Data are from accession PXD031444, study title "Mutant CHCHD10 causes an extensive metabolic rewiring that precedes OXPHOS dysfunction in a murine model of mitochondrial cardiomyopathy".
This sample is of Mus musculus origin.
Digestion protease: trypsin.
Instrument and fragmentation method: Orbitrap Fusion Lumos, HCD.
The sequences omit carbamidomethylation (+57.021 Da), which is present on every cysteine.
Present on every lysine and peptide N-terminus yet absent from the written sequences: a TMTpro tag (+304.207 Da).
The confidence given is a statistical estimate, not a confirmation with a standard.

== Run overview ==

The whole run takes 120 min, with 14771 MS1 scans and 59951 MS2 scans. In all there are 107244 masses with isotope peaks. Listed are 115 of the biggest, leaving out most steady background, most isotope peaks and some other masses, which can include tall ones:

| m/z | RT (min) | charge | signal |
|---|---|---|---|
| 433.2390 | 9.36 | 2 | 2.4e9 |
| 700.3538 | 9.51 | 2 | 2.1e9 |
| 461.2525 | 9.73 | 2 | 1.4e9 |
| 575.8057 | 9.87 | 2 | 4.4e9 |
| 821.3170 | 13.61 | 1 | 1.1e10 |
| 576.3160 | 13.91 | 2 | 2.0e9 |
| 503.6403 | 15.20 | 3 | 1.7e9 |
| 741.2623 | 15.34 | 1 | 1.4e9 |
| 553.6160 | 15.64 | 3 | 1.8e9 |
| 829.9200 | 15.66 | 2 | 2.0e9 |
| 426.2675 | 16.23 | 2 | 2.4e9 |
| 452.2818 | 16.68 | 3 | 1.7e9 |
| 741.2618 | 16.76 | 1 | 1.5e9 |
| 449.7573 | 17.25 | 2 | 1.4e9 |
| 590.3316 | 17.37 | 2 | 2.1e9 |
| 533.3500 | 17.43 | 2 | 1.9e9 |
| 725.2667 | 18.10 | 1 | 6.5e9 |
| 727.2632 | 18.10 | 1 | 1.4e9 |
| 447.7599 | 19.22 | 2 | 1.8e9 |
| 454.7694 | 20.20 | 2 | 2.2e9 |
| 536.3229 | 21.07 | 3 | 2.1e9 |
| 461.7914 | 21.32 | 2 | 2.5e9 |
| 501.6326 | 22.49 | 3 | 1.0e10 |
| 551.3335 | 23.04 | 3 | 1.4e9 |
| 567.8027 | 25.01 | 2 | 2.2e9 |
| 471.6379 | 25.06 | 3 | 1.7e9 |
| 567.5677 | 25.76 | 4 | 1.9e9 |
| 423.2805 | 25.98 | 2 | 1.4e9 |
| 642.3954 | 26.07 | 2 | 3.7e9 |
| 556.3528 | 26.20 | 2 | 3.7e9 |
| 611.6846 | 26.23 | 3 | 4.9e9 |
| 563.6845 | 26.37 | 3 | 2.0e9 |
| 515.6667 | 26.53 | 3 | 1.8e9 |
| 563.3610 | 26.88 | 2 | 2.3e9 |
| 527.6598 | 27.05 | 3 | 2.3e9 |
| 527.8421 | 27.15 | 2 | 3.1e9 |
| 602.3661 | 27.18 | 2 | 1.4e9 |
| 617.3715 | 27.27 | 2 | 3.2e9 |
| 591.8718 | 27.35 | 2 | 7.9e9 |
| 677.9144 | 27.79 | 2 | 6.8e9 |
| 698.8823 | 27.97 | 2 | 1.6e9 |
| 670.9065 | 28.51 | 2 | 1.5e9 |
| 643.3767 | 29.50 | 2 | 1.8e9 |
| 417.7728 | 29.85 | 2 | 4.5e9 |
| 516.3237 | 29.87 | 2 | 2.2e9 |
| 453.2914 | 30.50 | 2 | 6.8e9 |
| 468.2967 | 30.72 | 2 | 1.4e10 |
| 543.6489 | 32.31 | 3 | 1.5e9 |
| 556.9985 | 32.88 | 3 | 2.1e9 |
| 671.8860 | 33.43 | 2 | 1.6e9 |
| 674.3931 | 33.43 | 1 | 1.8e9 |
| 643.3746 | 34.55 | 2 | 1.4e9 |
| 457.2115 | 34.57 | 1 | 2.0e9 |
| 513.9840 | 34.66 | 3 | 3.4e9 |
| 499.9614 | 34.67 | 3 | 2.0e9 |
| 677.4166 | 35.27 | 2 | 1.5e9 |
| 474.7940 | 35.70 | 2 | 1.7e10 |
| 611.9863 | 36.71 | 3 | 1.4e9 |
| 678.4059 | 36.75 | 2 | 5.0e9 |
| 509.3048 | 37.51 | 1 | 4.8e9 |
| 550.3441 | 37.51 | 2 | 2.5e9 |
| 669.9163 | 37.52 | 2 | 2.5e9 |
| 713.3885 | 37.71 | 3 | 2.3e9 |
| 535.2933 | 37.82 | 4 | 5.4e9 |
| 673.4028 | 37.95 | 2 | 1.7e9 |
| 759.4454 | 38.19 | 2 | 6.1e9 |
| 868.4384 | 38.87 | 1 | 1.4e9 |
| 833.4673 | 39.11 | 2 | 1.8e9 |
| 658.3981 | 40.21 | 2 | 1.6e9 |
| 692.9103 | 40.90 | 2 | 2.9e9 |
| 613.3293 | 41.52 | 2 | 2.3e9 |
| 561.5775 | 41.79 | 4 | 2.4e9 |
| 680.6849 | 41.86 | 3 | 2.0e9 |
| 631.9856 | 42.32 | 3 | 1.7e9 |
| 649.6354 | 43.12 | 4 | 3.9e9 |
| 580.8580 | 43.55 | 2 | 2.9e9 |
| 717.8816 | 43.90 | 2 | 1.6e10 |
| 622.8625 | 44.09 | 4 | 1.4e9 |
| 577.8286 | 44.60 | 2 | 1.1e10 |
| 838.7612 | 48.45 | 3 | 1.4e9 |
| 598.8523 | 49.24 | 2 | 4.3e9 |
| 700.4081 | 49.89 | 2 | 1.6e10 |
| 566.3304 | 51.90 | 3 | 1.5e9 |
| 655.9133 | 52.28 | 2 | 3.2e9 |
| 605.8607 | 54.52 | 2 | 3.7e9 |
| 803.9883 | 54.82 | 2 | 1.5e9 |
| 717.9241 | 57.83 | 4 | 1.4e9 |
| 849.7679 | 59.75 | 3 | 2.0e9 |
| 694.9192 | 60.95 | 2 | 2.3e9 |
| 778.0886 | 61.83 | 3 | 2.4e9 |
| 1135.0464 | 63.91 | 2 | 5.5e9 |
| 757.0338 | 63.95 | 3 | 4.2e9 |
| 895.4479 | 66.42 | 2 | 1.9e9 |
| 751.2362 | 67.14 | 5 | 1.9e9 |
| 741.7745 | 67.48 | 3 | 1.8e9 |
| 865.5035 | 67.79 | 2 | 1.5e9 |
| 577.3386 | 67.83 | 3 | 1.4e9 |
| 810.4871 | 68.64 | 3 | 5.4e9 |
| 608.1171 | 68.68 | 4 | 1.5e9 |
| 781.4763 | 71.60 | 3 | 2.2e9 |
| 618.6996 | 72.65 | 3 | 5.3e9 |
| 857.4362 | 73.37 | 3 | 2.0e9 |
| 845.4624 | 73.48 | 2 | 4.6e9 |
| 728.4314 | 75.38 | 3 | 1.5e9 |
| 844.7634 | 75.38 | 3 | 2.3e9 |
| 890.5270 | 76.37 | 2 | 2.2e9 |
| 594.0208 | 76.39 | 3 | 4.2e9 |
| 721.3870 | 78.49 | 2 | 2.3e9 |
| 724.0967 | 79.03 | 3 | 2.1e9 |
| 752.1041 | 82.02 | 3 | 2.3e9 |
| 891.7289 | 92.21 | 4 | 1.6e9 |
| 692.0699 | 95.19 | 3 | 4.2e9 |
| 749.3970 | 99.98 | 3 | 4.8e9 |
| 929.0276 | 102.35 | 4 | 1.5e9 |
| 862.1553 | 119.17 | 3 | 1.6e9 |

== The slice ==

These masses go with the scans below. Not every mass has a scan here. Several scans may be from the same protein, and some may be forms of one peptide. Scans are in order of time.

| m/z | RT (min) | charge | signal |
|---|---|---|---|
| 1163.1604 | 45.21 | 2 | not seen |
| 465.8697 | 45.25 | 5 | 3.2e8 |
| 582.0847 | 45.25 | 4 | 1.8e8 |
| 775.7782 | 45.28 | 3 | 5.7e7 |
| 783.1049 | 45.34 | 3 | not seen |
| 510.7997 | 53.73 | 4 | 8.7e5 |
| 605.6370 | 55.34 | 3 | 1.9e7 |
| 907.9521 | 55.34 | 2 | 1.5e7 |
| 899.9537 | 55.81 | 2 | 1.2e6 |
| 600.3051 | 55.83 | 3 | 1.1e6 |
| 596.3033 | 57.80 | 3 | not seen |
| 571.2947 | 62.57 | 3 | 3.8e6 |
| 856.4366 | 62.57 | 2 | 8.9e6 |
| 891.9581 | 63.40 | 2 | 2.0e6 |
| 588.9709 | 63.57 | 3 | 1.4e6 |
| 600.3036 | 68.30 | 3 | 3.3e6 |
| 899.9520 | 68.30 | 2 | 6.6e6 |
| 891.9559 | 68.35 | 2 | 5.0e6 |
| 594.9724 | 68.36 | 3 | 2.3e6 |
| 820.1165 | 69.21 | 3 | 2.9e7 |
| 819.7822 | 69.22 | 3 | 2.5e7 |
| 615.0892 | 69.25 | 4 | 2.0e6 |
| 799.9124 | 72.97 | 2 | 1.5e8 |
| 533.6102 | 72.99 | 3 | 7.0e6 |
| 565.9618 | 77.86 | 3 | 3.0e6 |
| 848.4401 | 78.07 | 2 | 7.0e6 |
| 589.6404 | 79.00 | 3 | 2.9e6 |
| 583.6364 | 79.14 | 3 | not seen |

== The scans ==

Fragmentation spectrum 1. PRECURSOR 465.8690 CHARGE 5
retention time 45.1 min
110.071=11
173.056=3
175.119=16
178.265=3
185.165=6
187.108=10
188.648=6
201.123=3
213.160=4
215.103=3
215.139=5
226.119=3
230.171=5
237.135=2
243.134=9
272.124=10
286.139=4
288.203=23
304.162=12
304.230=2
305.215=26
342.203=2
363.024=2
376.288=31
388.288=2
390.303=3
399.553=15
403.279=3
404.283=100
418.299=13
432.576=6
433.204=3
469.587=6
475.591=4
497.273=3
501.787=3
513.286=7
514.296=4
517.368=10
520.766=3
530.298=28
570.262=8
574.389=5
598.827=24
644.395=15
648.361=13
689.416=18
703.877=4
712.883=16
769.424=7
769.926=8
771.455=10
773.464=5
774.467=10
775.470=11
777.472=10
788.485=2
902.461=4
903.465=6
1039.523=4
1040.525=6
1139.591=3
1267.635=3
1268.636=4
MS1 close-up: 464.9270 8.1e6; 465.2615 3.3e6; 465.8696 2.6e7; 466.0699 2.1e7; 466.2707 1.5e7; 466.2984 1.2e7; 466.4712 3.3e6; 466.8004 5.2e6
Leading candidate: VLGDVIEVHGKHEER - confident
Annotated peaks:
110.071: imm H
173.056: internal GD
175.119: y1
185.165: internal VI-CO
187.108: internal DV-CO
213.160: internal VI
215.103: internal DV
215.139: internal IE-CO
237.135: internal VH
243.134: internal IE
272.124: internal GDV
286.139: internal LGD
304.162: y2
305.215: whole tag
342.203: internal VIE
376.288: a1
399.553: y7(3+)
404.283: b1
432.576: y8(3+)
433.204: y3
475.591: y9(3+)
501.787: y5(2+)
513.286: y10(3+)
517.368: b2
530.298: y6(2+)
570.262: y4
574.389: b3
598.827: y7(2+)
648.361: y8(2+)
689.416: b4
703.877: y9-H2O(2+)
712.883: y9(2+)
769.424: y10(2+)
769.926: y10(2+) iso1
788.485: b5

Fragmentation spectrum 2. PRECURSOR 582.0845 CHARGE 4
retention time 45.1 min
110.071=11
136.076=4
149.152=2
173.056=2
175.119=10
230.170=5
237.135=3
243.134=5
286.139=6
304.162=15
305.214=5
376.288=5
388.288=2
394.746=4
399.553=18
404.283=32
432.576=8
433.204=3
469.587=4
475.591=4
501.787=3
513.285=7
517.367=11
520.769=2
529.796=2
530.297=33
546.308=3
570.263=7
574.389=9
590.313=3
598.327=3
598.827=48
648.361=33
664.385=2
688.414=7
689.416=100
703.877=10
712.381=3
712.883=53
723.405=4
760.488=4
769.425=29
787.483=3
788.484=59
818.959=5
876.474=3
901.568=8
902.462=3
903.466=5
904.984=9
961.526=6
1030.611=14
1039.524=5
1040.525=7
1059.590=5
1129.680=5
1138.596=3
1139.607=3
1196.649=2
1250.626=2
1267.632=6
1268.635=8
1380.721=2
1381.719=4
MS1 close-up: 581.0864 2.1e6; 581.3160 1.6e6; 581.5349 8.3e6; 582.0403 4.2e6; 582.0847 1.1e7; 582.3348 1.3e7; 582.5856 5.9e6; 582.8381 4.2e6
Same neutral mass as scan 1, in a different charge state and at about the same time. Shared peaks include that scan's y7(2+), y7(3+), y8(2+), y8(3+), y9(2+), y9(3+), y10(2+) and y10(3+).
Leading candidate: VLGDVIEVHGKHEER - confident
Annotated peaks:
110.071: imm H
173.056: internal GD
175.119: y1
237.135: internal VH
243.134: internal IE
286.139: internal LGD
304.162: y2
305.214: whole tag
376.288: a1
399.553: y7(3+)
404.283: b1
432.576: y8(3+)
433.204: y3
475.591: y9(3+)
501.787: y5(2+)
513.285: y10(3+)
517.367: b2
530.297: y6(2+)
546.308: y11(3+)
570.263: y4
574.389: b3
590.313: y7-NH3(2+)
598.827: y7(2+)
648.361: y8(2+)
689.416: b4
703.877: y9-H2O(2+)
712.883: y9(2+)
760.488: a5
769.425: y10(2+)
788.484: b5
818.959: y11(2+)
876.474: y12(2+)
901.568: b6
904.984: y13(2+)
961.526: y14(2+)
1030.611: b7
1059.590: y6
1129.680: b8
1196.649: y7

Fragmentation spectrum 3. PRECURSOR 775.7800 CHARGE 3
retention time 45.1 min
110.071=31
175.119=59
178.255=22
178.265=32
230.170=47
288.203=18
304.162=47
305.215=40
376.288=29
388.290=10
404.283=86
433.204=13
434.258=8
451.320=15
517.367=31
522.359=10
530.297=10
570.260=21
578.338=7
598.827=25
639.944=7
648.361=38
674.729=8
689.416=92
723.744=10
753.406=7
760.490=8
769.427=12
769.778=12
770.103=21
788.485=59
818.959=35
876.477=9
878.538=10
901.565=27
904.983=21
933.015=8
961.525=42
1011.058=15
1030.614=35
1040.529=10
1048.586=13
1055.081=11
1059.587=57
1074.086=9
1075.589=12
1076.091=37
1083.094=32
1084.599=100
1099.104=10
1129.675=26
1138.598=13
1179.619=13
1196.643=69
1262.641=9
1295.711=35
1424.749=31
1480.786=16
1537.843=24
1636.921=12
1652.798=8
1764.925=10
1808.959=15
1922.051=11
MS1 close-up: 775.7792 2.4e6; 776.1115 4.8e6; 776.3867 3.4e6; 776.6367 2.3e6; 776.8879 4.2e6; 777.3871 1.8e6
The same neutral mass as scan 2, at another charge and at about the same time. The peaks in common include that scan's y7, y7(2+), y8(2+), y10(2+), y11(2+), y12(2+), y13(2+) and y14(2+).
Leading candidate: VLGDVIEVHGKHEER - confident
Annotated peaks:
110.071: imm H
175.119: y1
304.162: y2
305.215: whole tag
376.288: a1
404.283: b1
433.204: y3
517.367: b2
530.297: y6(2+)
570.260: y4
598.827: y7(2+)
648.361: y8(2+)
689.416: b4
760.490: a5
769.427: y10(2+)
769.778: p-H2O(3+)
770.103: p-NH3(3+)
788.485: b5
818.959: y11(2+)
876.477: y12(2+)
878.538: b11(2+)
901.565: b6
904.983: y13(2+)
961.525: y14(2+)
1030.614: b7
1059.587: y6
1129.675: b8
1179.619: y7-NH3
1196.643: y7
1295.711: y8
1424.749: y9
1537.843: y10
1636.921: y11
1808.959: y13
1922.051: y14

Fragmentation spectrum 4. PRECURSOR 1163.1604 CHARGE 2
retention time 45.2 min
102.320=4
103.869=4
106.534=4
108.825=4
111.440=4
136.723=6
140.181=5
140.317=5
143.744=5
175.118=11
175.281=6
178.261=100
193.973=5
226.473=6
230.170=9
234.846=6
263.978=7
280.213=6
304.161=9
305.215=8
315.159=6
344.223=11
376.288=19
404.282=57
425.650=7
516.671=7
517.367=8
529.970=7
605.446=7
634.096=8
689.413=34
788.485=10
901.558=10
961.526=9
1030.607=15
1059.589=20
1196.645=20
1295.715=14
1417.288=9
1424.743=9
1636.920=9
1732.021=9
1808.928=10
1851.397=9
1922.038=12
Same neutral mass as scan 1, in a different charge state and at about the same time. Shared peaks include scan 1's b1, b2, b4, b5, y1 and y2.
Leading candidate: VLGDVIEVHGKHEER - confident
Annotated peaks:
175.118: y1
304.161: y2
305.215: whole tag
376.288: a1
404.282: b1
517.367: b2
689.413: b4
788.485: b5
901.558: b6
961.526: y14(2+)
1030.607: b7
1059.589: y6
1196.645: y7
1295.715: y8
1424.743: y9
1636.920: y11
1922.038: y14

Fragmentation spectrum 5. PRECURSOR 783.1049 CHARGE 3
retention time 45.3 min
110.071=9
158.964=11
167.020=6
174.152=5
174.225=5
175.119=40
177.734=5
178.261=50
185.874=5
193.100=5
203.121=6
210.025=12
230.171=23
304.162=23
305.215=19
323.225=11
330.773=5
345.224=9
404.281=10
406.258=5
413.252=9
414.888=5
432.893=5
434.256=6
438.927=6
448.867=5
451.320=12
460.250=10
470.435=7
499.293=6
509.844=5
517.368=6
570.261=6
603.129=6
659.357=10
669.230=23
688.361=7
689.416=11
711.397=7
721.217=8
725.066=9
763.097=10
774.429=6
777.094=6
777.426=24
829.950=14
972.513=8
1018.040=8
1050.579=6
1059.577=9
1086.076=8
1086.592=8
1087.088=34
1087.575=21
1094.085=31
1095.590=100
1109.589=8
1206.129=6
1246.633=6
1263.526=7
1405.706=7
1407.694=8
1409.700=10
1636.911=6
Against scan 3, the neutral mass is about 21.97 Da heavier. Recurring here: that scan's b1, b2, b4, y1, y2, y4 and y6. Shifted by that mass, divided by the ion's charge: scan 3's y11(2+) to 829.950, y14(2+) to 972.513.
Leading candidate: VLGDVIEVHGKHEER + a sodium ion in place of a proton (+21.982 Da) (site open) - probable
Annotated peaks:
110.071: imm H
175.119: y1
304.162: y2
305.215: whole tag
404.281: b1
517.368: b2
570.261: y4
689.416: b4
777.094: p-H2O(3+)
777.426: p-NH3(3+)
829.950: y11(2+)
972.513: y14(2+)
1059.577: y6
1087.088: b14(2+)

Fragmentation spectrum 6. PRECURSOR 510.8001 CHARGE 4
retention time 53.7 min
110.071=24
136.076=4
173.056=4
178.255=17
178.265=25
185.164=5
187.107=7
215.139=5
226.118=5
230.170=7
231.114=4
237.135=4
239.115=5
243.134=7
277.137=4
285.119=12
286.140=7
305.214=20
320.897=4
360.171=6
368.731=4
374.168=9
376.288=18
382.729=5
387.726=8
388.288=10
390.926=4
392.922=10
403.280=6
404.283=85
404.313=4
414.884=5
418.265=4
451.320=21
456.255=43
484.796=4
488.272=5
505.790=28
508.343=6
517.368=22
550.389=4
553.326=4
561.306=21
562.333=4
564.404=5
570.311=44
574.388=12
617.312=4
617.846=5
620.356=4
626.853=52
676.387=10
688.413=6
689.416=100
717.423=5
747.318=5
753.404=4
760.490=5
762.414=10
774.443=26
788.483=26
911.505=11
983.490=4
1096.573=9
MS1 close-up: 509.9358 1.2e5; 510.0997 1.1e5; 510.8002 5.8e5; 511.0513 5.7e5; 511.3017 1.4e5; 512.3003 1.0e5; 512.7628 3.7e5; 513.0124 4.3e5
Relative to scan 4, the neutral mass is about 285.13 Da lighter. The peaks in common include scan 4's b1, b2, b4 and b5. Shifted by that mass: scan 4's y6 to 774.443 (y4 here), y7 to 911.505 (y5 here).
Leading candidate: VLGDVIEVHGKHE - confident
Annotated peaks:
110.071: imm H
173.056: internal GD
215.139: internal IE-CO
237.135: internal VH
243.134: internal IE
285.119: y2
286.140: internal LGD
305.214: whole tag
376.288: a1
387.726: y4(2+)
404.283: b1
456.255: y5(2+)
505.790: y6(2+)
517.368: b2
561.306: y7-H2O(2+)
570.311: y7(2+)
574.388: b3
617.846: y8-H2O(2+)
626.853: y8(2+)
676.387: y9(2+)
689.416: b4
717.423: y3
753.404: y11-H2O(2+)
760.490: a5
762.414: y11(2+)
774.443: y4
788.483: b5
911.505: y5

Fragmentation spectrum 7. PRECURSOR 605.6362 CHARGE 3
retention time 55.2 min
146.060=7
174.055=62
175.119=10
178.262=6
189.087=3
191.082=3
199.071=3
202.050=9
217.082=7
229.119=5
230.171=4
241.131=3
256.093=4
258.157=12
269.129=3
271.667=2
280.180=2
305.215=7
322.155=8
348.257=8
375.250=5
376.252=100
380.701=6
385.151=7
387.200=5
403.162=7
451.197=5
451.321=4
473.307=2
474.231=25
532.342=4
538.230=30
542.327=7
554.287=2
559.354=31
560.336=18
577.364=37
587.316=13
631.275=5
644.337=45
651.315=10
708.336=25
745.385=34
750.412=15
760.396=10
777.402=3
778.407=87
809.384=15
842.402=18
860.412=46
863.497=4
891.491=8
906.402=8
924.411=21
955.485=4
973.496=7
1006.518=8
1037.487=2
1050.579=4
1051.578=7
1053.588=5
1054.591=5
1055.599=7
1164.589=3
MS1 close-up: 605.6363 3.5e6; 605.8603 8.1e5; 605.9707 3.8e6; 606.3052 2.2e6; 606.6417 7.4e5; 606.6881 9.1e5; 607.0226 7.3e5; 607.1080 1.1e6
Leading candidate: APSW[Dioxidation]IDTGLSEM[Oxidation]R - probable
Annotated peaks:
175.119: y1
189.087: internal DT-CO
199.071: internal DT-H2O
217.082: internal DT
229.119: internal ID
258.157: y2-CH4SO
305.215: whole tag
322.155: y2
348.257: a1
376.252: b1
385.151: internal PSW[Dioxidation]-H2O
387.200: y3-CH4SO
403.162: internal PSW[Dioxidation]
451.197: y3
473.307: b2
474.231: y4-CH4SO
532.342: a3
538.230: y4
542.327: b3-H2O
560.336: b3
587.316: y5-CH4SO
631.275: internal PSW[Dioxidation]ID
644.337: y6-CH4SO
651.315: y5
708.336: y6
745.385: y7-CH4SO
750.412: a4
760.396: b4-H2O
778.407: b4
809.384: y7
860.412: y8-CH4SO
863.497: a5
891.491: b5
906.402: y8-H2O
924.411: y8
973.496: y9-CH4SO
1006.518: b6
1037.487: y9
1164.589: b8

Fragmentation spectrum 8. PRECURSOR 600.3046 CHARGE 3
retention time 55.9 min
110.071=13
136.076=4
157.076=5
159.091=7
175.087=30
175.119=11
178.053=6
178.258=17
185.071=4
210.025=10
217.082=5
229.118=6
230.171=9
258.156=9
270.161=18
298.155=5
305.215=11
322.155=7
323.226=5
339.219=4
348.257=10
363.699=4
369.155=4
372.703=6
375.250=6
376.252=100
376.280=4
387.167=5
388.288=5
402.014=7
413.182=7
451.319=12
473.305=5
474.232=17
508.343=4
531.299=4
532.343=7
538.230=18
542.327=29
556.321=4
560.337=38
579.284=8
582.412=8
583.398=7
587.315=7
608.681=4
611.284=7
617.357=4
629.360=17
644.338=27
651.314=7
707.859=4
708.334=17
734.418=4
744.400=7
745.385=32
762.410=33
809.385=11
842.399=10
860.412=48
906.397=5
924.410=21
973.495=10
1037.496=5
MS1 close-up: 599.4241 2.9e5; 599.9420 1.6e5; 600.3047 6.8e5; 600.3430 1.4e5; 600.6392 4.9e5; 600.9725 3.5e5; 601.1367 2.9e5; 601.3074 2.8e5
Compared with scan 7, the neutral mass is about 15.99 Da lighter. Recurring here: that scan's y1, y2, y4, y5, y6, y7, y8 and y9. Shifted by that mass: scan 7's b4 to 762.410.
Leading candidate: APSW[Oxidation]IDTGLSEM[Oxidation]R - probable
Annotated peaks:
159.091: imm W
175.119: y1
217.082: internal DT
229.118: internal ID
258.156: y2-CH4SO
305.215: whole tag
322.155: y2
348.257: a1
369.155: internal PSW[Oxidation]-H2O
376.252: b1
387.167: internal PSW[Oxidation]
473.305: b2
474.232: y4-CH4SO
532.343: a3
538.230: y4
542.327: b3-H2O
560.337: b3
587.315: y5-CH4SO
611.284: y10-H2O(2+)
644.338: y6-CH4SO
651.314: y5
708.334: y6
734.418: a4
744.400: b4-H2O
745.385: y7-CH4SO
762.410: b4
809.385: y7
860.412: y8-CH4SO
906.397: y8-H2O
924.410: y8
973.495: y9-CH4SO
1037.496: y9

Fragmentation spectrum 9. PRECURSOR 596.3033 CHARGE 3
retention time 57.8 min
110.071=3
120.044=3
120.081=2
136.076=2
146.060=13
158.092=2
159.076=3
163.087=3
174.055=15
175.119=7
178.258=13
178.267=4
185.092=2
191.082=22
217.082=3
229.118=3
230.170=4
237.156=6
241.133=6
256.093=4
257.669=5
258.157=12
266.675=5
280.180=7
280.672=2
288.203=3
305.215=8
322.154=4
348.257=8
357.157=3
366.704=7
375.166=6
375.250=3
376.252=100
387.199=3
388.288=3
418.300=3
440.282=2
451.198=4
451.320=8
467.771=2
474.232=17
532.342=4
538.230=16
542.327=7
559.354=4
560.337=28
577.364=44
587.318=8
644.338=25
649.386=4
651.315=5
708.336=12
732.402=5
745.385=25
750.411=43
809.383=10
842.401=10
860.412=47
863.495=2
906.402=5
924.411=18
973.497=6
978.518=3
Against scan 8, the neutral mass is about 12.00 Da lighter. The peaks in common include scan 8's b3, y1, y2, y4, y5, y6, y7 and y8. Moved by the same mass: that scan's b4 to 750.411.
Leading candidate: APSW[Trp->Kynurenin]IDTGLSEM[Oxidation]R - probable
Annotated peaks:
158.092: y1-NH3
159.076: internal TG
175.119: y1
185.092: internal PS
217.082: internal DT
229.118: internal ID
258.157: y2-CH4SO
305.215: whole tag
322.154: y2
348.257: a1
357.157: internal PSW[Trp->Kynurenin]-H2O
375.166: internal PSW[Trp->Kynurenin]
376.252: b1
387.199: y3-CH4SO
451.198: y3
474.232: y4-CH4SO
532.342: a3
538.230: y4
542.327: b3-H2O
560.337: b3
587.318: y5-CH4SO
644.338: y6-CH4SO
651.315: y5
708.336: y6
732.402: b4-H2O
745.385: y7-CH4SO
750.411: b4
809.383: y7
860.412: y8-CH4SO
863.495: b5
906.402: y8-H2O
924.411: y8
973.497: y9-CH4SO
978.518: b6

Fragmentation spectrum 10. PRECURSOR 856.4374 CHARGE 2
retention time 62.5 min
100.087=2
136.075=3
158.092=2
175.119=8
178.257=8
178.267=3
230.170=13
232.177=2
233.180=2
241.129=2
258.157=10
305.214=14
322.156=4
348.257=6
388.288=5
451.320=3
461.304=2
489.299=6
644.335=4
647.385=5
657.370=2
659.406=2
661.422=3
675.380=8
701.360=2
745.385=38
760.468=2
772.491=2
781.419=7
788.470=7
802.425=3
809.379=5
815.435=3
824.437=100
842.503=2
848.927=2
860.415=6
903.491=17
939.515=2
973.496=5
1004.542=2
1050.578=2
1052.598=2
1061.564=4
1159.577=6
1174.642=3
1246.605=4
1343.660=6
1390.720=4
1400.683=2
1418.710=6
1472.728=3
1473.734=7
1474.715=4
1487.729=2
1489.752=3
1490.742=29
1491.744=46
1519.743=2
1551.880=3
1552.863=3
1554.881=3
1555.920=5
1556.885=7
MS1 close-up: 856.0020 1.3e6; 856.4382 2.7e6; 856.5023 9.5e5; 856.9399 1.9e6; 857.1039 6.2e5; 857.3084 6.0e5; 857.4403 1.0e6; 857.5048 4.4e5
Relative to scan 8, this peptide measures about 87.03 Da lighter. Shared peaks include scan 8's y1, y2 and y7. Moved by the same mass: scan 8's b4 to 675.380 (b3 here).
Leading candidate: PSWIDTGLSEM[Oxidation]R - confident
Annotated peaks:
158.092: y1-NH3
175.119: y1
258.157: y2-CH4SO
305.214: whole tag
322.156: y2
461.304: a2
489.299: b2
644.335: y6-CH4SO
647.385: a3
657.370: b3-H2O
675.380: b3
745.385: y7-CH4SO
760.468: a4
788.470: b4
809.379: y7
824.437: p-CH4SO(2+)
860.415: y8-CH4SO
903.491: b5
973.496: y9-CH4SO
1004.542: b6
1061.564: b7
1159.577: y10-CH4SO
1174.642: b8
1246.605: y11-CH4SO
1390.720: b10
1519.743: b11-H2O

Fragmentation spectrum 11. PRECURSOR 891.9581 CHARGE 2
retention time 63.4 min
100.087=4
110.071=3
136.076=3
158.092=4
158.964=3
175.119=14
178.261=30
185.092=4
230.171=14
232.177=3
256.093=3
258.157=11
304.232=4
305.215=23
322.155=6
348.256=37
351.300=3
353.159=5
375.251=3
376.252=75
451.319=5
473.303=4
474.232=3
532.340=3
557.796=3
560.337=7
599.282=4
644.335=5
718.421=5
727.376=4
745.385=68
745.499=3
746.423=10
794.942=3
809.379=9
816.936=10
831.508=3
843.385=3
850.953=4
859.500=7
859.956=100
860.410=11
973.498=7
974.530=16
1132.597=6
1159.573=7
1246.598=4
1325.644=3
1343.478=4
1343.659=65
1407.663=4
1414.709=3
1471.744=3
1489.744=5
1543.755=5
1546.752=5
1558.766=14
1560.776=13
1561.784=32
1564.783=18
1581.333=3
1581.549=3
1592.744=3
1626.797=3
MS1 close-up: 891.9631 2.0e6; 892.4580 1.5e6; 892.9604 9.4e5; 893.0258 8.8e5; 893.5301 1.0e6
Compared with scan 8, this peptide measures about 15.99 Da lighter. Shared peaks include scan 8's b1, b2, b3, y1, y2 and y7. Shifted by that mass: that scan's b4 to 746.423.
Leading candidate: APSWIDTGLSEM[Oxidation]R - confident
Annotated peaks:
158.092: y1-NH3
175.119: y1
258.157: y2-CH4SO
305.215: whole tag
322.155: y2
348.256: a1
376.252: b1
473.303: b2
474.232: y4-CH4SO
532.340: a3
560.337: b3
599.282: internal PSWID
644.335: y6-CH4SO
718.421: a4
745.385: y7-CH4SO
746.423: b4
809.379: y7
831.508: a5
859.500: b5
859.956: p-CH4SO(2+)
860.410: y8-CH4SO
973.498: y9-CH4SO
974.530: b6
1132.597: b8
1159.573: y10-CH4SO
1343.659: y12-CH4SO
1407.663: y12

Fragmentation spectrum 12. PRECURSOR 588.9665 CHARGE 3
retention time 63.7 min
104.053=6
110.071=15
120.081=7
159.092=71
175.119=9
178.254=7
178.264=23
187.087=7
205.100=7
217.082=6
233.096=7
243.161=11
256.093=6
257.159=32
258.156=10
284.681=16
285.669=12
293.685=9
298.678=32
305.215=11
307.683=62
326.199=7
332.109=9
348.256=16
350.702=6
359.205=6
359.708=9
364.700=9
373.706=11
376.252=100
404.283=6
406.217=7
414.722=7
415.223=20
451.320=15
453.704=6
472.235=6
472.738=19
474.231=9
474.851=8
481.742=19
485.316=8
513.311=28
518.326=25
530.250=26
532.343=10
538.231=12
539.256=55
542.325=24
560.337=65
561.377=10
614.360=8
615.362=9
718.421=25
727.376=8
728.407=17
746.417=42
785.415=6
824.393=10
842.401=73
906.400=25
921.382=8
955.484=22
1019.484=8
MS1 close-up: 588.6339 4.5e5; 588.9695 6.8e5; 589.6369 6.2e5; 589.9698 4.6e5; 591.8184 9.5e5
Leading candidate: APSWID[Dehydrated]TGLSEM[Oxidation]R - possible; alternatively APSWIDT[Dehydrated]GLSEM[Oxidation]R - possible
These differ only in where the modification sits.
Annotated peaks (top candidate):
104.053: imm M
159.092: imm W
175.119: y1
256.093: internal D[Dehydrated]TG
258.156: y2-CH4SO
305.215: whole tag
348.256: a1
376.252: b1
453.704: y8(2+)
474.231: y4-CH4SO
532.343: a3
538.231: y4
542.325: b3-H2O
560.337: b3
718.421: a4
728.407: b4-H2O
746.417: b4
842.401: y8-CH4SO
906.400: y8
955.484: y9-CH4SO
1019.484: y9

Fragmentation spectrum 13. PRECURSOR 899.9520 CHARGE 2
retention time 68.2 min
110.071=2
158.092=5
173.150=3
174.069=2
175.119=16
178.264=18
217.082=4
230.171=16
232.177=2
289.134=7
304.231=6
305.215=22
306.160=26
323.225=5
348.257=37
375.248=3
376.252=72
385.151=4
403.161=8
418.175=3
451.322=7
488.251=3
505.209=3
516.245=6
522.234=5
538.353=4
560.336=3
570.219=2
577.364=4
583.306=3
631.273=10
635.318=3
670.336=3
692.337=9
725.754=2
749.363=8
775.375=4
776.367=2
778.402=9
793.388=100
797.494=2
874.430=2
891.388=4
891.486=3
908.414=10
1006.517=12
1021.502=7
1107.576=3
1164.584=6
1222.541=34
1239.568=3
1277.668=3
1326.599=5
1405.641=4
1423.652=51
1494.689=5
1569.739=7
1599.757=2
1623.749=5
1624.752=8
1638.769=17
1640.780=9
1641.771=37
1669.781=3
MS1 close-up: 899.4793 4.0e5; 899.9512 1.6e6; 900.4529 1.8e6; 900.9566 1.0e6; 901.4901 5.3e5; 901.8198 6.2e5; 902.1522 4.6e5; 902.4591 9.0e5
Compared with scan 7, the neutral mass is about 16.00 Da lighter. Recurring here: scan 7's b1, b3, b4, b5, b6, b8 and y1. Moved by the same mass: that scan's y2 to 306.160, y4 to 522.234, y5 to 635.318, y6 to 692.337, y7 to 793.388.
Leading candidate: APSW[Dioxidation]IDTGLSEMR - probable
Annotated peaks:
158.092: y1-NH3
175.119: y1
217.082: internal DT
289.134: y2-NH3
305.215: whole tag
306.160: y2
348.257: a1
376.252: b1
385.151: internal PSW[Dioxidation]-H2O
403.161: internal PSW[Dioxidation]
418.175: y3-NH3
505.209: y4-NH3
516.245: internal PSW[Dioxidation]I
522.234: y4
560.336: b3
631.273: internal PSW[Dioxidation]ID
635.318: y5
692.337: y6
775.375: y7-H2O
776.367: y7-NH3
778.402: b4
793.388: y7
891.388: y8-NH3
891.486: b5
908.414: y8
1006.517: b6
1021.502: y9
1164.584: b8
1222.541: y10-NH3
1239.568: y10
1277.668: b9
1326.599: y11
1405.641: y12-H2O
1423.652: y12

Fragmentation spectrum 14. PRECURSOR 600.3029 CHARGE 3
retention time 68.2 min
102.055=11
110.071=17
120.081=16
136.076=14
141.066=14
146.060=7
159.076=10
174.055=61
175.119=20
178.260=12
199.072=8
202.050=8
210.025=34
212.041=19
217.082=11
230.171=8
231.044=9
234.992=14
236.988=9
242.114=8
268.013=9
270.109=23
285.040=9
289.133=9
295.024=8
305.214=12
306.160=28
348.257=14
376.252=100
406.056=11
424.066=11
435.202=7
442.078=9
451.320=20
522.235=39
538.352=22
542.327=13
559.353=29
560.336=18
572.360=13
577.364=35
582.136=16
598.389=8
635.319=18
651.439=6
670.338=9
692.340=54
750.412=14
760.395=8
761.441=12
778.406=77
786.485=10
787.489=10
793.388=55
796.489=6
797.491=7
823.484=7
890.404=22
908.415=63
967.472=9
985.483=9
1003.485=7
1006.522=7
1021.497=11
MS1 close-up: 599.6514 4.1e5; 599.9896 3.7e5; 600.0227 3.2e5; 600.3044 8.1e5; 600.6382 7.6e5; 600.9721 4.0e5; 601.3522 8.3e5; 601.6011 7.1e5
The same neutral mass as scan 13, in a different charge state and at about the same time. Recurring here: that scan's y1, y2, y4, y5, y6, y7, y8 and y9.
Leading candidate: APSW[Dioxidation]IDTGLSEMR - probable
Annotated peaks:
102.055: imm E
141.066: internal TG-H2O
159.076: internal TG
175.119: y1
199.072: internal DT-H2O
217.082: internal DT
289.133: y2-NH3
305.214: whole tag
306.160: y2
348.257: a1
376.252: b1
435.202: y3
522.235: y4
542.327: b3-H2O
560.336: b3
635.319: y5
692.340: y6
750.412: a4
760.395: b4-H2O
778.406: b4
793.388: y7
890.404: y8-H2O
908.415: y8
1003.485: y9-H2O
1006.522: b6
1021.497: y9

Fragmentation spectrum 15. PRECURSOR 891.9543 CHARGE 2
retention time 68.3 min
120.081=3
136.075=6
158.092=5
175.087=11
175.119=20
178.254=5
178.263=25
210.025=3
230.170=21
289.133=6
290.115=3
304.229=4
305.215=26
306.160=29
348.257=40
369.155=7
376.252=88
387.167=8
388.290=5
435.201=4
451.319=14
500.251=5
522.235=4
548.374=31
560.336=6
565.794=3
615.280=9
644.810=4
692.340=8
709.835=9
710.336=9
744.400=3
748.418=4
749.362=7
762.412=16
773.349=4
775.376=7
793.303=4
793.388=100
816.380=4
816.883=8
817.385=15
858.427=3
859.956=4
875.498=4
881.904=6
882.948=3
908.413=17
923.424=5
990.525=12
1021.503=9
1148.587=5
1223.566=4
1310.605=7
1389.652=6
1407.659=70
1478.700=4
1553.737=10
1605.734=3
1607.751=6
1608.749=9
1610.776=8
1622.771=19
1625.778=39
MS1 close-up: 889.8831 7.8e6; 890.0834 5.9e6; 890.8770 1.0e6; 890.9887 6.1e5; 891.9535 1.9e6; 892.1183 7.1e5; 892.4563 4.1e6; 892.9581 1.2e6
Same precursor as scan 11, but 5 min later. A modification may sit on another residue here, which would move the fragments between the two sites. The peaks in common include scan 11's b1, b3, y1 and y12.
Leading candidate: APSW[Oxidation]IDTGLSEMR - probable
Annotated peaks:
158.092: y1-NH3
175.119: y1
289.133: y2-NH3
290.115: internal SW[Oxidation]
305.215: whole tag
306.160: y2
348.257: a1
369.155: internal PSW[Oxidation]-H2O
376.252: b1
387.167: internal PSW[Oxidation]
435.201: y3
500.251: internal PSW[Oxidation]I
522.235: y4
560.336: b3
615.280: internal PSW[Oxidation]ID
692.340: y6
744.400: b4-H2O
762.412: b4
775.376: y7-H2O
793.388: y7
875.498: b5
882.948: p-H2O(2+)
908.413: y8
990.525: b6
1021.503: y9
1148.587: b8
1223.566: y10
1310.605: y11
1389.652: y12-H2O
1407.659: y12

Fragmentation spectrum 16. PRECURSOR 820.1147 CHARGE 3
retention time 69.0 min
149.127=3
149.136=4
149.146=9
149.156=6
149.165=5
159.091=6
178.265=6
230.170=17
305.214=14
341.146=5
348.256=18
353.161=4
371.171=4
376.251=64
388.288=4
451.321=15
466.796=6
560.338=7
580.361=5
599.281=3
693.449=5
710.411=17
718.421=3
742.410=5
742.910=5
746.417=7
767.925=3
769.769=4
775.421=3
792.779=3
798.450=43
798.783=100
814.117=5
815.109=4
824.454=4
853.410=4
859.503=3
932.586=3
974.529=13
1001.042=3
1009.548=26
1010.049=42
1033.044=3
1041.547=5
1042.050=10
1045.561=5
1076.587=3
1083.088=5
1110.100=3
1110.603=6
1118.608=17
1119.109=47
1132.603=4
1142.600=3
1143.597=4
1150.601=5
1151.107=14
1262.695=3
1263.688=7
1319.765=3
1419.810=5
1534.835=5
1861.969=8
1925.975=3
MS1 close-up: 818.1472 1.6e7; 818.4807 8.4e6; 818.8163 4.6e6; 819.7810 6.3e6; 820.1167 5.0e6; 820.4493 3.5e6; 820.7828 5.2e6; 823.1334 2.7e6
Leading candidate: APSWIDTGLSEM[Oxidation]RLEK isolated at M+1 - probable
Annotated peaks:
159.091: imm W
305.214: whole tag
348.256: a1
353.161: internal PSW-H2O
371.171: internal PSW
376.251: b1
451.321: y1
560.338: b3
580.361: y2
599.281: internal PSWID
693.449: y3
710.411: y10-CH4SO(2+)
718.421: a4
742.410: y10(2+)
742.910: y10(2+) iso1
746.417: b4
798.450: p-CH4SO(3+)
798.783: p-CH4SO(3+) iso1
859.503: b5
932.586: y5-CH4SO
974.529: b6
1009.548: y15-CH4SO(2+)
1010.049: y15-CH4SO(2+) iso1
1033.044: y15-NH3(2+)
1041.547: y15(2+)
1042.050: y15(2+) iso1
1132.603: b8
1419.810: y10-CH4SO
1534.835: y11-CH4SO

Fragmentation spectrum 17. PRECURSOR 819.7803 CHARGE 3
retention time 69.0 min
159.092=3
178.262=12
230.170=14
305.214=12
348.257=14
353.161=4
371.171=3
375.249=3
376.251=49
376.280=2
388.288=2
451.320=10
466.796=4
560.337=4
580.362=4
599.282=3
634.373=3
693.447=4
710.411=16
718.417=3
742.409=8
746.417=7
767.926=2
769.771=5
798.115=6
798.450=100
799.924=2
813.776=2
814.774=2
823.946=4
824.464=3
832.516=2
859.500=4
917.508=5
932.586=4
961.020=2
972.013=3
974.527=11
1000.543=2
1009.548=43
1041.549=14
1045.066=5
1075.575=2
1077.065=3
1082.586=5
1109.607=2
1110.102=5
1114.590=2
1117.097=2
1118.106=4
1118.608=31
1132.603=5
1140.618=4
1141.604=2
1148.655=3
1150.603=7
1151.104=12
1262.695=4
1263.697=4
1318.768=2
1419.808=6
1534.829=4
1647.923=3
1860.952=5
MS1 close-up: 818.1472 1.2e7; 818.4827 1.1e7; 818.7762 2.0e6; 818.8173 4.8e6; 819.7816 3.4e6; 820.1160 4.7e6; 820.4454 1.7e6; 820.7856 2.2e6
Against scan 11, this peptide measures about 674.42 Da heavier. Shared peaks include scan 11's b1, b3, b4, b5, b6 and b8.
Leading candidate: APSWIDTGLSEM[Oxidation]RLEK - confident
Annotated peaks:
159.092: imm W
305.214: whole tag
348.257: a1
353.161: internal PSW-H2O
371.171: internal PSW
376.251: b1
451.320: y1
560.337: b3
580.362: y2
599.282: internal PSWID
693.447: y3
710.411: y10-CH4SO(2+)
718.417: a4
742.409: y10(2+)
746.417: b4
767.926: y11-CH4SO(2+)
798.450: p-CH4SO(3+)
799.924: y11(2+)
813.776: p-H2O(3+)
832.516: y4-NH3
859.500: b5
932.586: y5-CH4SO
974.527: b6
1009.548: y15-CH4SO(2+)
1041.549: y15(2+)
1075.575: b7
1114.590: b8-H2O
1132.603: b8
1148.655: y7-CH4SO
1318.768: y9-CH4SO
1419.808: y10-CH4SO
1647.923: y12-CH4SO
1860.952: b14-NH3

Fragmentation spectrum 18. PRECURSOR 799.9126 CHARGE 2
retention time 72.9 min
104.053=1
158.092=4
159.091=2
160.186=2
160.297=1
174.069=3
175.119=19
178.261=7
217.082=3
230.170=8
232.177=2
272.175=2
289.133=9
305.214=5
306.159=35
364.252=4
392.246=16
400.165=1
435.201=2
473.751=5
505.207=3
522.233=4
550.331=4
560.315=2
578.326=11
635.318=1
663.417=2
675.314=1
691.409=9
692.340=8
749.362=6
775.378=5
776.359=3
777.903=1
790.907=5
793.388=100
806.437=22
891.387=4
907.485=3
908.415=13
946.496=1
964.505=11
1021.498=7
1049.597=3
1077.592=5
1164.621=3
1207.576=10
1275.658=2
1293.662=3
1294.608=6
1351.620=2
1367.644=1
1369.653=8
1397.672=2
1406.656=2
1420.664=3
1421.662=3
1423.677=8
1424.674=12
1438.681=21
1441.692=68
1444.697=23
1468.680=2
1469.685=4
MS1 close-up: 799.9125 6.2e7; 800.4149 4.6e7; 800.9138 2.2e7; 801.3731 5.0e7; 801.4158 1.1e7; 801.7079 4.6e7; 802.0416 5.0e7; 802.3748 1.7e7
Against scan 15, the neutral mass is about 184.08 Da lighter. The peaks in common include that scan's y1, y2, y3, y4, y6, y7, y8 and y9. Shifted by that mass: scan 15's b4 to 578.326 (b2 here), b5 to 691.409 (b3 here), b6 to 806.437 (b4 here), b8 to 964.505 (b6 here).
Leading candidate: SWIDTGLSEMR - confident
Annotated peaks:
104.053: imm M
158.092: y1-NH3
159.091: imm W
175.119: y1
217.082: internal DT
289.133: y2-NH3
305.214: whole tag
306.159: y2
364.252: a1
392.246: b1
435.201: y3
505.207: y4-NH3
522.233: y4
550.331: a2
560.315: b2-H2O
578.326: b2
635.318: y5
663.417: a3
675.314: y6-NH3
691.409: b3
692.340: y6
775.378: y7-H2O
776.359: y7-NH3
790.907: p-H2O(2+)
793.388: y7
806.437: b4
891.387: y8-NH3
907.485: b5
908.415: y8
946.496: b6-H2O
964.505: b6
1021.498: y9
1049.597: a7
1077.592: b7
1164.621: b8
1207.576: y10
1275.658: b9-H2O
1293.662: b9

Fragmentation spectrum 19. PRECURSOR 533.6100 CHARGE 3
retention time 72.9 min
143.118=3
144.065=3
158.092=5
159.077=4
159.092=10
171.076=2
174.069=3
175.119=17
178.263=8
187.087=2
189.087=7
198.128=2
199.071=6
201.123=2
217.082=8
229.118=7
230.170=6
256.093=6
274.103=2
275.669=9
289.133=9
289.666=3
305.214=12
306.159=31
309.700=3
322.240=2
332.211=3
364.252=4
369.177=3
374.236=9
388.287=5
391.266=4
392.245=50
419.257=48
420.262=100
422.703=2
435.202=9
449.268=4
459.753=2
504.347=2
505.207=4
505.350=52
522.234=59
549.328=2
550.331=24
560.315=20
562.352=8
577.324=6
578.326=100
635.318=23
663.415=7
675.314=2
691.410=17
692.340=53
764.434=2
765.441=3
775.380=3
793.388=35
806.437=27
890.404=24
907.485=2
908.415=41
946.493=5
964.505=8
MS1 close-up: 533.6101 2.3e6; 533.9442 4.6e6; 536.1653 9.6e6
The same neutral mass as scan 18, at another charge and at about the same time. The peaks in common include that scan's y1, y2, y3, y4, y5, y6, y7 and y8.
Leading candidate: SWIDTGLSEMR - confident
Annotated peaks:
158.092: y1-NH3
159.077: internal TG
159.092: imm W
175.119: y1
189.087: internal DT-CO
199.071: internal DT-H2O
201.123: internal LS
217.082: internal DT
229.118: internal ID
256.093: internal DTG-H2O
274.103: internal DTG
289.133: y2-NH3
305.214: whole tag
306.159: y2
364.252: a1
392.245: b1
435.202: y3
505.207: y4-NH3
522.234: y4
550.331: a2
560.315: b2-H2O
578.326: b2
635.318: y5
663.415: a3
675.314: y6-NH3
691.410: b3
692.340: y6
775.380: y7-H2O
793.388: y7
806.437: b4
890.404: y8-H2O
907.485: b5
908.415: y8
946.493: b6-H2O
964.505: b6

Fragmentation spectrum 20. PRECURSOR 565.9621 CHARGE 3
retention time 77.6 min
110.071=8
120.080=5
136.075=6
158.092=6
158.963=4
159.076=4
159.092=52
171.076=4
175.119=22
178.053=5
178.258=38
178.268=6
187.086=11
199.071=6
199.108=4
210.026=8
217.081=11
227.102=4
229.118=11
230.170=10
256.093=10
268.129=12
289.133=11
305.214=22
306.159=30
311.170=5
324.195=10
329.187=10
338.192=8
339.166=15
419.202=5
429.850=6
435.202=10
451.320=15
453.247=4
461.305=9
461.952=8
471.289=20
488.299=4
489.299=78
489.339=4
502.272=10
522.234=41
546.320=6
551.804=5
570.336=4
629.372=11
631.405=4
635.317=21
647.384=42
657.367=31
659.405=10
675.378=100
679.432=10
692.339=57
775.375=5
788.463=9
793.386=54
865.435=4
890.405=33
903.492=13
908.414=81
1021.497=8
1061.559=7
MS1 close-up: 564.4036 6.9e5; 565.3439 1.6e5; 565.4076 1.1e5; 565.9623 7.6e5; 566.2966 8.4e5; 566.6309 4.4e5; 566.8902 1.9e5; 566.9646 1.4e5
Against scan 10, the neutral mass is about 16.00 Da lighter. Recurring here: scan 10's b2, b3, b4, b5, b7 and y1. Moved by the same mass: scan 10's y2 to 306.159, y7 to 793.386.
Leading candidate: PSWIDTGLSEMR - confident
Annotated peaks:
158.092: y1-NH3
159.076: internal TG
159.092: imm W
175.119: y1
199.071: internal DT-H2O
217.081: internal DT
229.118: internal ID
289.133: y2-NH3
305.214: whole tag
306.159: y2
435.202: y3
461.305: a2
471.289: b2-H2O
489.299: b2
522.234: y4
635.317: y5
647.384: a3
657.367: b3-H2O
675.378: b3
692.339: y6
775.375: y7-H2O
788.463: b4
793.386: y7
890.405: y8-H2O
903.492: b5
908.414: y8
1021.497: y9
1061.559: b7

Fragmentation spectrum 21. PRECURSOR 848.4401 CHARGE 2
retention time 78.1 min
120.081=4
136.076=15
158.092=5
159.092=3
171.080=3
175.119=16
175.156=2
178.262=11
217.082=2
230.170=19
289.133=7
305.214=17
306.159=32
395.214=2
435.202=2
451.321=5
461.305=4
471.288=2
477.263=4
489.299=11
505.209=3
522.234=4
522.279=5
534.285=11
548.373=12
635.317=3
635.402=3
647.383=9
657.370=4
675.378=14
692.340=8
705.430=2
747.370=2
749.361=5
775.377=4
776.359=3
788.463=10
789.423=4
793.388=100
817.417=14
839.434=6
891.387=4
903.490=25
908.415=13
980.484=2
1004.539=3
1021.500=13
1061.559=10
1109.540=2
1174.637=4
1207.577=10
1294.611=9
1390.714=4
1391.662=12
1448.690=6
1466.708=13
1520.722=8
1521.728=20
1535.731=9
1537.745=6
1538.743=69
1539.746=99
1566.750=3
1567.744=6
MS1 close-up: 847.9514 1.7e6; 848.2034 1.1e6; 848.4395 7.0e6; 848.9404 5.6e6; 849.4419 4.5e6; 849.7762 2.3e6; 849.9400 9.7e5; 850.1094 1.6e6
The same neutral mass as scan 20, at another charge and at about the same time. Recurring here: that scan's y2, y3, y4, y5, y6, y7, y8 and y9.
Leading candidate: PSWIDTGLSEMR - confident
Annotated peaks:
158.092: y1-NH3
159.092: imm W
175.119: y1
217.082: internal DT
289.133: y2-NH3
305.214: whole tag
306.159: y2
435.202: y3
461.305: a2
471.288: b2-H2O
489.299: b2
505.209: y4-NH3
522.234: y4
635.317: y5
647.383: a3
657.370: b3-H2O
675.378: b3
692.340: y6
775.377: y7-H2O
776.359: y7-NH3
788.463: b4
793.388: y7
839.434: p-H2O(2+)
891.387: y8-NH3
903.490: b5
908.415: y8
1004.539: b6
1021.500: y9
1061.559: b7
1174.637: b8
1207.577: y10
1294.611: y11
1390.714: b10

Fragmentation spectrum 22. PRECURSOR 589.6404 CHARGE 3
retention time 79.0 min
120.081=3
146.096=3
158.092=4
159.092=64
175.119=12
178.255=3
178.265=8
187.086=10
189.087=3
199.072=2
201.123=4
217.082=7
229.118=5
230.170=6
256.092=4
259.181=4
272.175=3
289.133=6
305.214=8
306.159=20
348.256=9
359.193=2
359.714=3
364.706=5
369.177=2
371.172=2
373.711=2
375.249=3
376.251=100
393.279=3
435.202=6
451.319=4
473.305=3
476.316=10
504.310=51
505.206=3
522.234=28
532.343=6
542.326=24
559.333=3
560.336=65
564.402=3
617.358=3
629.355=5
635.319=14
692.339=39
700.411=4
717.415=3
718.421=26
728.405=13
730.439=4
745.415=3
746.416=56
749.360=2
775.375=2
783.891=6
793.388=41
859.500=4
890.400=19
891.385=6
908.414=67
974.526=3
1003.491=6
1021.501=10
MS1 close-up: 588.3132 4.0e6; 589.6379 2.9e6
Relative to scan 15, this peptide measures about 15.99 Da lighter. Recurring here: scan 15's y1, y2, y3, y4, y6, y7, y8 and y9. Moved by the same mass: that scan's b4 to 746.416, b5 to 859.500, b6 to 974.526.
Leading candidate: APSWIDTGLSEMR - confident
Annotated peaks:
158.092: y1-NH3
159.092: imm W
175.119: y1
189.087: internal DT-CO
199.072: internal DT-H2O
201.123: internal LS
217.082: internal DT
229.118: internal ID
289.133: y2-NH3
305.214: whole tag
306.159: y2
348.256: a1
359.193: internal TGLS
371.172: internal PSW
376.251: b1
435.202: y3
473.305: b2
505.206: y4-NH3
522.234: y4
532.343: a3
542.326: b3-H2O
560.336: b3
635.319: y5
692.339: y6
718.421: a4
728.405: b4-H2O
746.416: b4
775.375: y7-H2O
793.388: y7
859.500: b5
890.400: y8-H2O
891.385: y8-NH3
908.414: y8
974.526: b6
1003.491: y9-H2O
1021.501: y9

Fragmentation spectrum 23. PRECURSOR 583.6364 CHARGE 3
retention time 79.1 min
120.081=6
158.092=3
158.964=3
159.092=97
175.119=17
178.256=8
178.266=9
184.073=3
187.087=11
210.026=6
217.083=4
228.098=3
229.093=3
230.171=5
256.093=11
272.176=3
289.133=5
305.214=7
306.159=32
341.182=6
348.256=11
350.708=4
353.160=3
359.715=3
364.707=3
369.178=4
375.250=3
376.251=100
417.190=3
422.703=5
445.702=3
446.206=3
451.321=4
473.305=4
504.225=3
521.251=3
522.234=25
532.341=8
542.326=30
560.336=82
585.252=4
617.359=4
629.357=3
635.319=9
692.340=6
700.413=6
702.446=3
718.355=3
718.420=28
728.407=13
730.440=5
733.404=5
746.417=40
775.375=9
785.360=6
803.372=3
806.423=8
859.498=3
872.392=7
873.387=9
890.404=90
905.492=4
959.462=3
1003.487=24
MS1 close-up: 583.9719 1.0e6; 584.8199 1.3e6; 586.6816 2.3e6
Compared with scan 22, this peptide measures about 18.01 Da lighter. Shared peaks include scan 22's b3, b4, b5, y1, y2, y4, y5 and y6. Moved by the same mass: scan 22's y7 to 775.375, y8 to 890.404, y9 to 1003.487.
Leading candidate: APSWIDT[Dehydrated]GLSEMR - likely; alternatively APSWID[Dehydrated]TGLSEMR - unlikely
These differ only in where the modification sits.
Annotated peaks (top candidate):
158.092: y1-NH3
159.092: imm W
175.119: y1
217.083: internal SE
256.093: internal DT[Dehydrated]G
289.133: y2-NH3
305.214: whole tag
306.159: y2
341.182: internal T[Dehydrated]GLS
348.256: a1
369.178: internal IDT[Dehydrated]G
376.251: b1
417.190: y3-H2O
445.702: y8(2+)
446.206: y8(2+) iso1
473.305: b2
504.225: y4-H2O
522.234: y4
532.341: a3
542.326: b3-H2O
560.336: b3
635.319: y5
692.340: y6
718.420: a4
728.407: b4-H2O
746.417: b4
775.375: y7
859.498: b5
872.392: y8-H2O
890.404: y8
1003.487: y9

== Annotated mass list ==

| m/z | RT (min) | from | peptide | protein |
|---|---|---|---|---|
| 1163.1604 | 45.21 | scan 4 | VLGDVIEVHGKHEER | Cryab |
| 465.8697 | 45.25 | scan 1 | VLGDVIEVHGKHEER | Cryab |
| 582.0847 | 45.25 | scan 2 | VLGDVIEVHGKHEER | Cryab |
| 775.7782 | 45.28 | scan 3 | VLGDVIEVHGKHEER | Cryab |
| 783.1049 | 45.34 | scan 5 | VLGDVIEVHGKHEER with a sodium ion in place of a proton (+21.982 Da); the site is not settled | Cryab |
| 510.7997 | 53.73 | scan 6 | VLGDVIEVHGKHE | Cryab |
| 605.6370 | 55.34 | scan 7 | APSW[Dioxidation]IDTGLSEM[Oxidation]R | Cryab |
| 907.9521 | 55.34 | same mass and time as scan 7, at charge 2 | APSW[Dioxidation]IDTGLSEM[Oxidation]R | Cryab |
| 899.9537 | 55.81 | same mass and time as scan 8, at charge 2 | APSW[Oxidation]IDTGLSEM[Oxidation]R | Cryab |
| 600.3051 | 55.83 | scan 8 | APSW[Oxidation]IDTGLSEM[Oxidation]R | Cryab |
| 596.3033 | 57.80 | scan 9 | APSW[Trp->Kynurenin]IDTGLSEM[Oxidation]R | Cryab |
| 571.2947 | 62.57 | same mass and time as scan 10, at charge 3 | PSWIDTGLSEM[Oxidation]R | Cryab |
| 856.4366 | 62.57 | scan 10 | PSWIDTGLSEM[Oxidation]R | Cryab |
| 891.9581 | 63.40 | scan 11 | APSWIDTGLSEM[Oxidation]R | Cryab |
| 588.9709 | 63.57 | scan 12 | APSWID[Dehydrated]TGLSEM[Oxidation]R (site uncertain) | Cryab |
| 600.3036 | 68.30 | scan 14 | APSW[Dioxidation]IDTGLSEMR | Cryab |
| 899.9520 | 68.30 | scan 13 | APSW[Dioxidation]IDTGLSEMR | Cryab |
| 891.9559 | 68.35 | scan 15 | APSW[Oxidation]IDTGLSEMR | Cryab |
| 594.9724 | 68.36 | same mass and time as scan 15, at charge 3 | APSW[Oxidation]IDTGLSEMR | Cryab |
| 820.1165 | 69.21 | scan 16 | APSWIDTGLSEM[Oxidation]RLEK isolated at M+1 | Cryab |
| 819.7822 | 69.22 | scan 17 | APSWIDTGLSEM[Oxidation]RLEK | Cryab |
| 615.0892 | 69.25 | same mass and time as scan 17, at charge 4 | APSWIDTGLSEM[Oxidation]RLEK | Cryab |
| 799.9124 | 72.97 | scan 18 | SWIDTGLSEMR | Cryab |
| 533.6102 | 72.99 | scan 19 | SWIDTGLSEMR | Cryab |
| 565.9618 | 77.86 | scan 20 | PSWIDTGLSEMR | Cryab |
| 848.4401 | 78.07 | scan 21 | PSWIDTGLSEMR | Cryab |
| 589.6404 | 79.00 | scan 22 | APSWIDTGLSEMR | Cryab |
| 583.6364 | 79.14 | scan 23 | APSWIDT[Dehydrated]GLSEMR (site uncertain) | Cryab |

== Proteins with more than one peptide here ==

- Scans 1, 2, 3, 4, 5, 6, 7, 8, 9, 10, 11, 12, 13, 14, 15, 16, 17, 18, 19, 20, 21, 22 and 23: 6 peptides of Alpha-crystallin B chain (Cryab, P23927). These scans cover residues 57-72 and 93-107 of its 175 residues.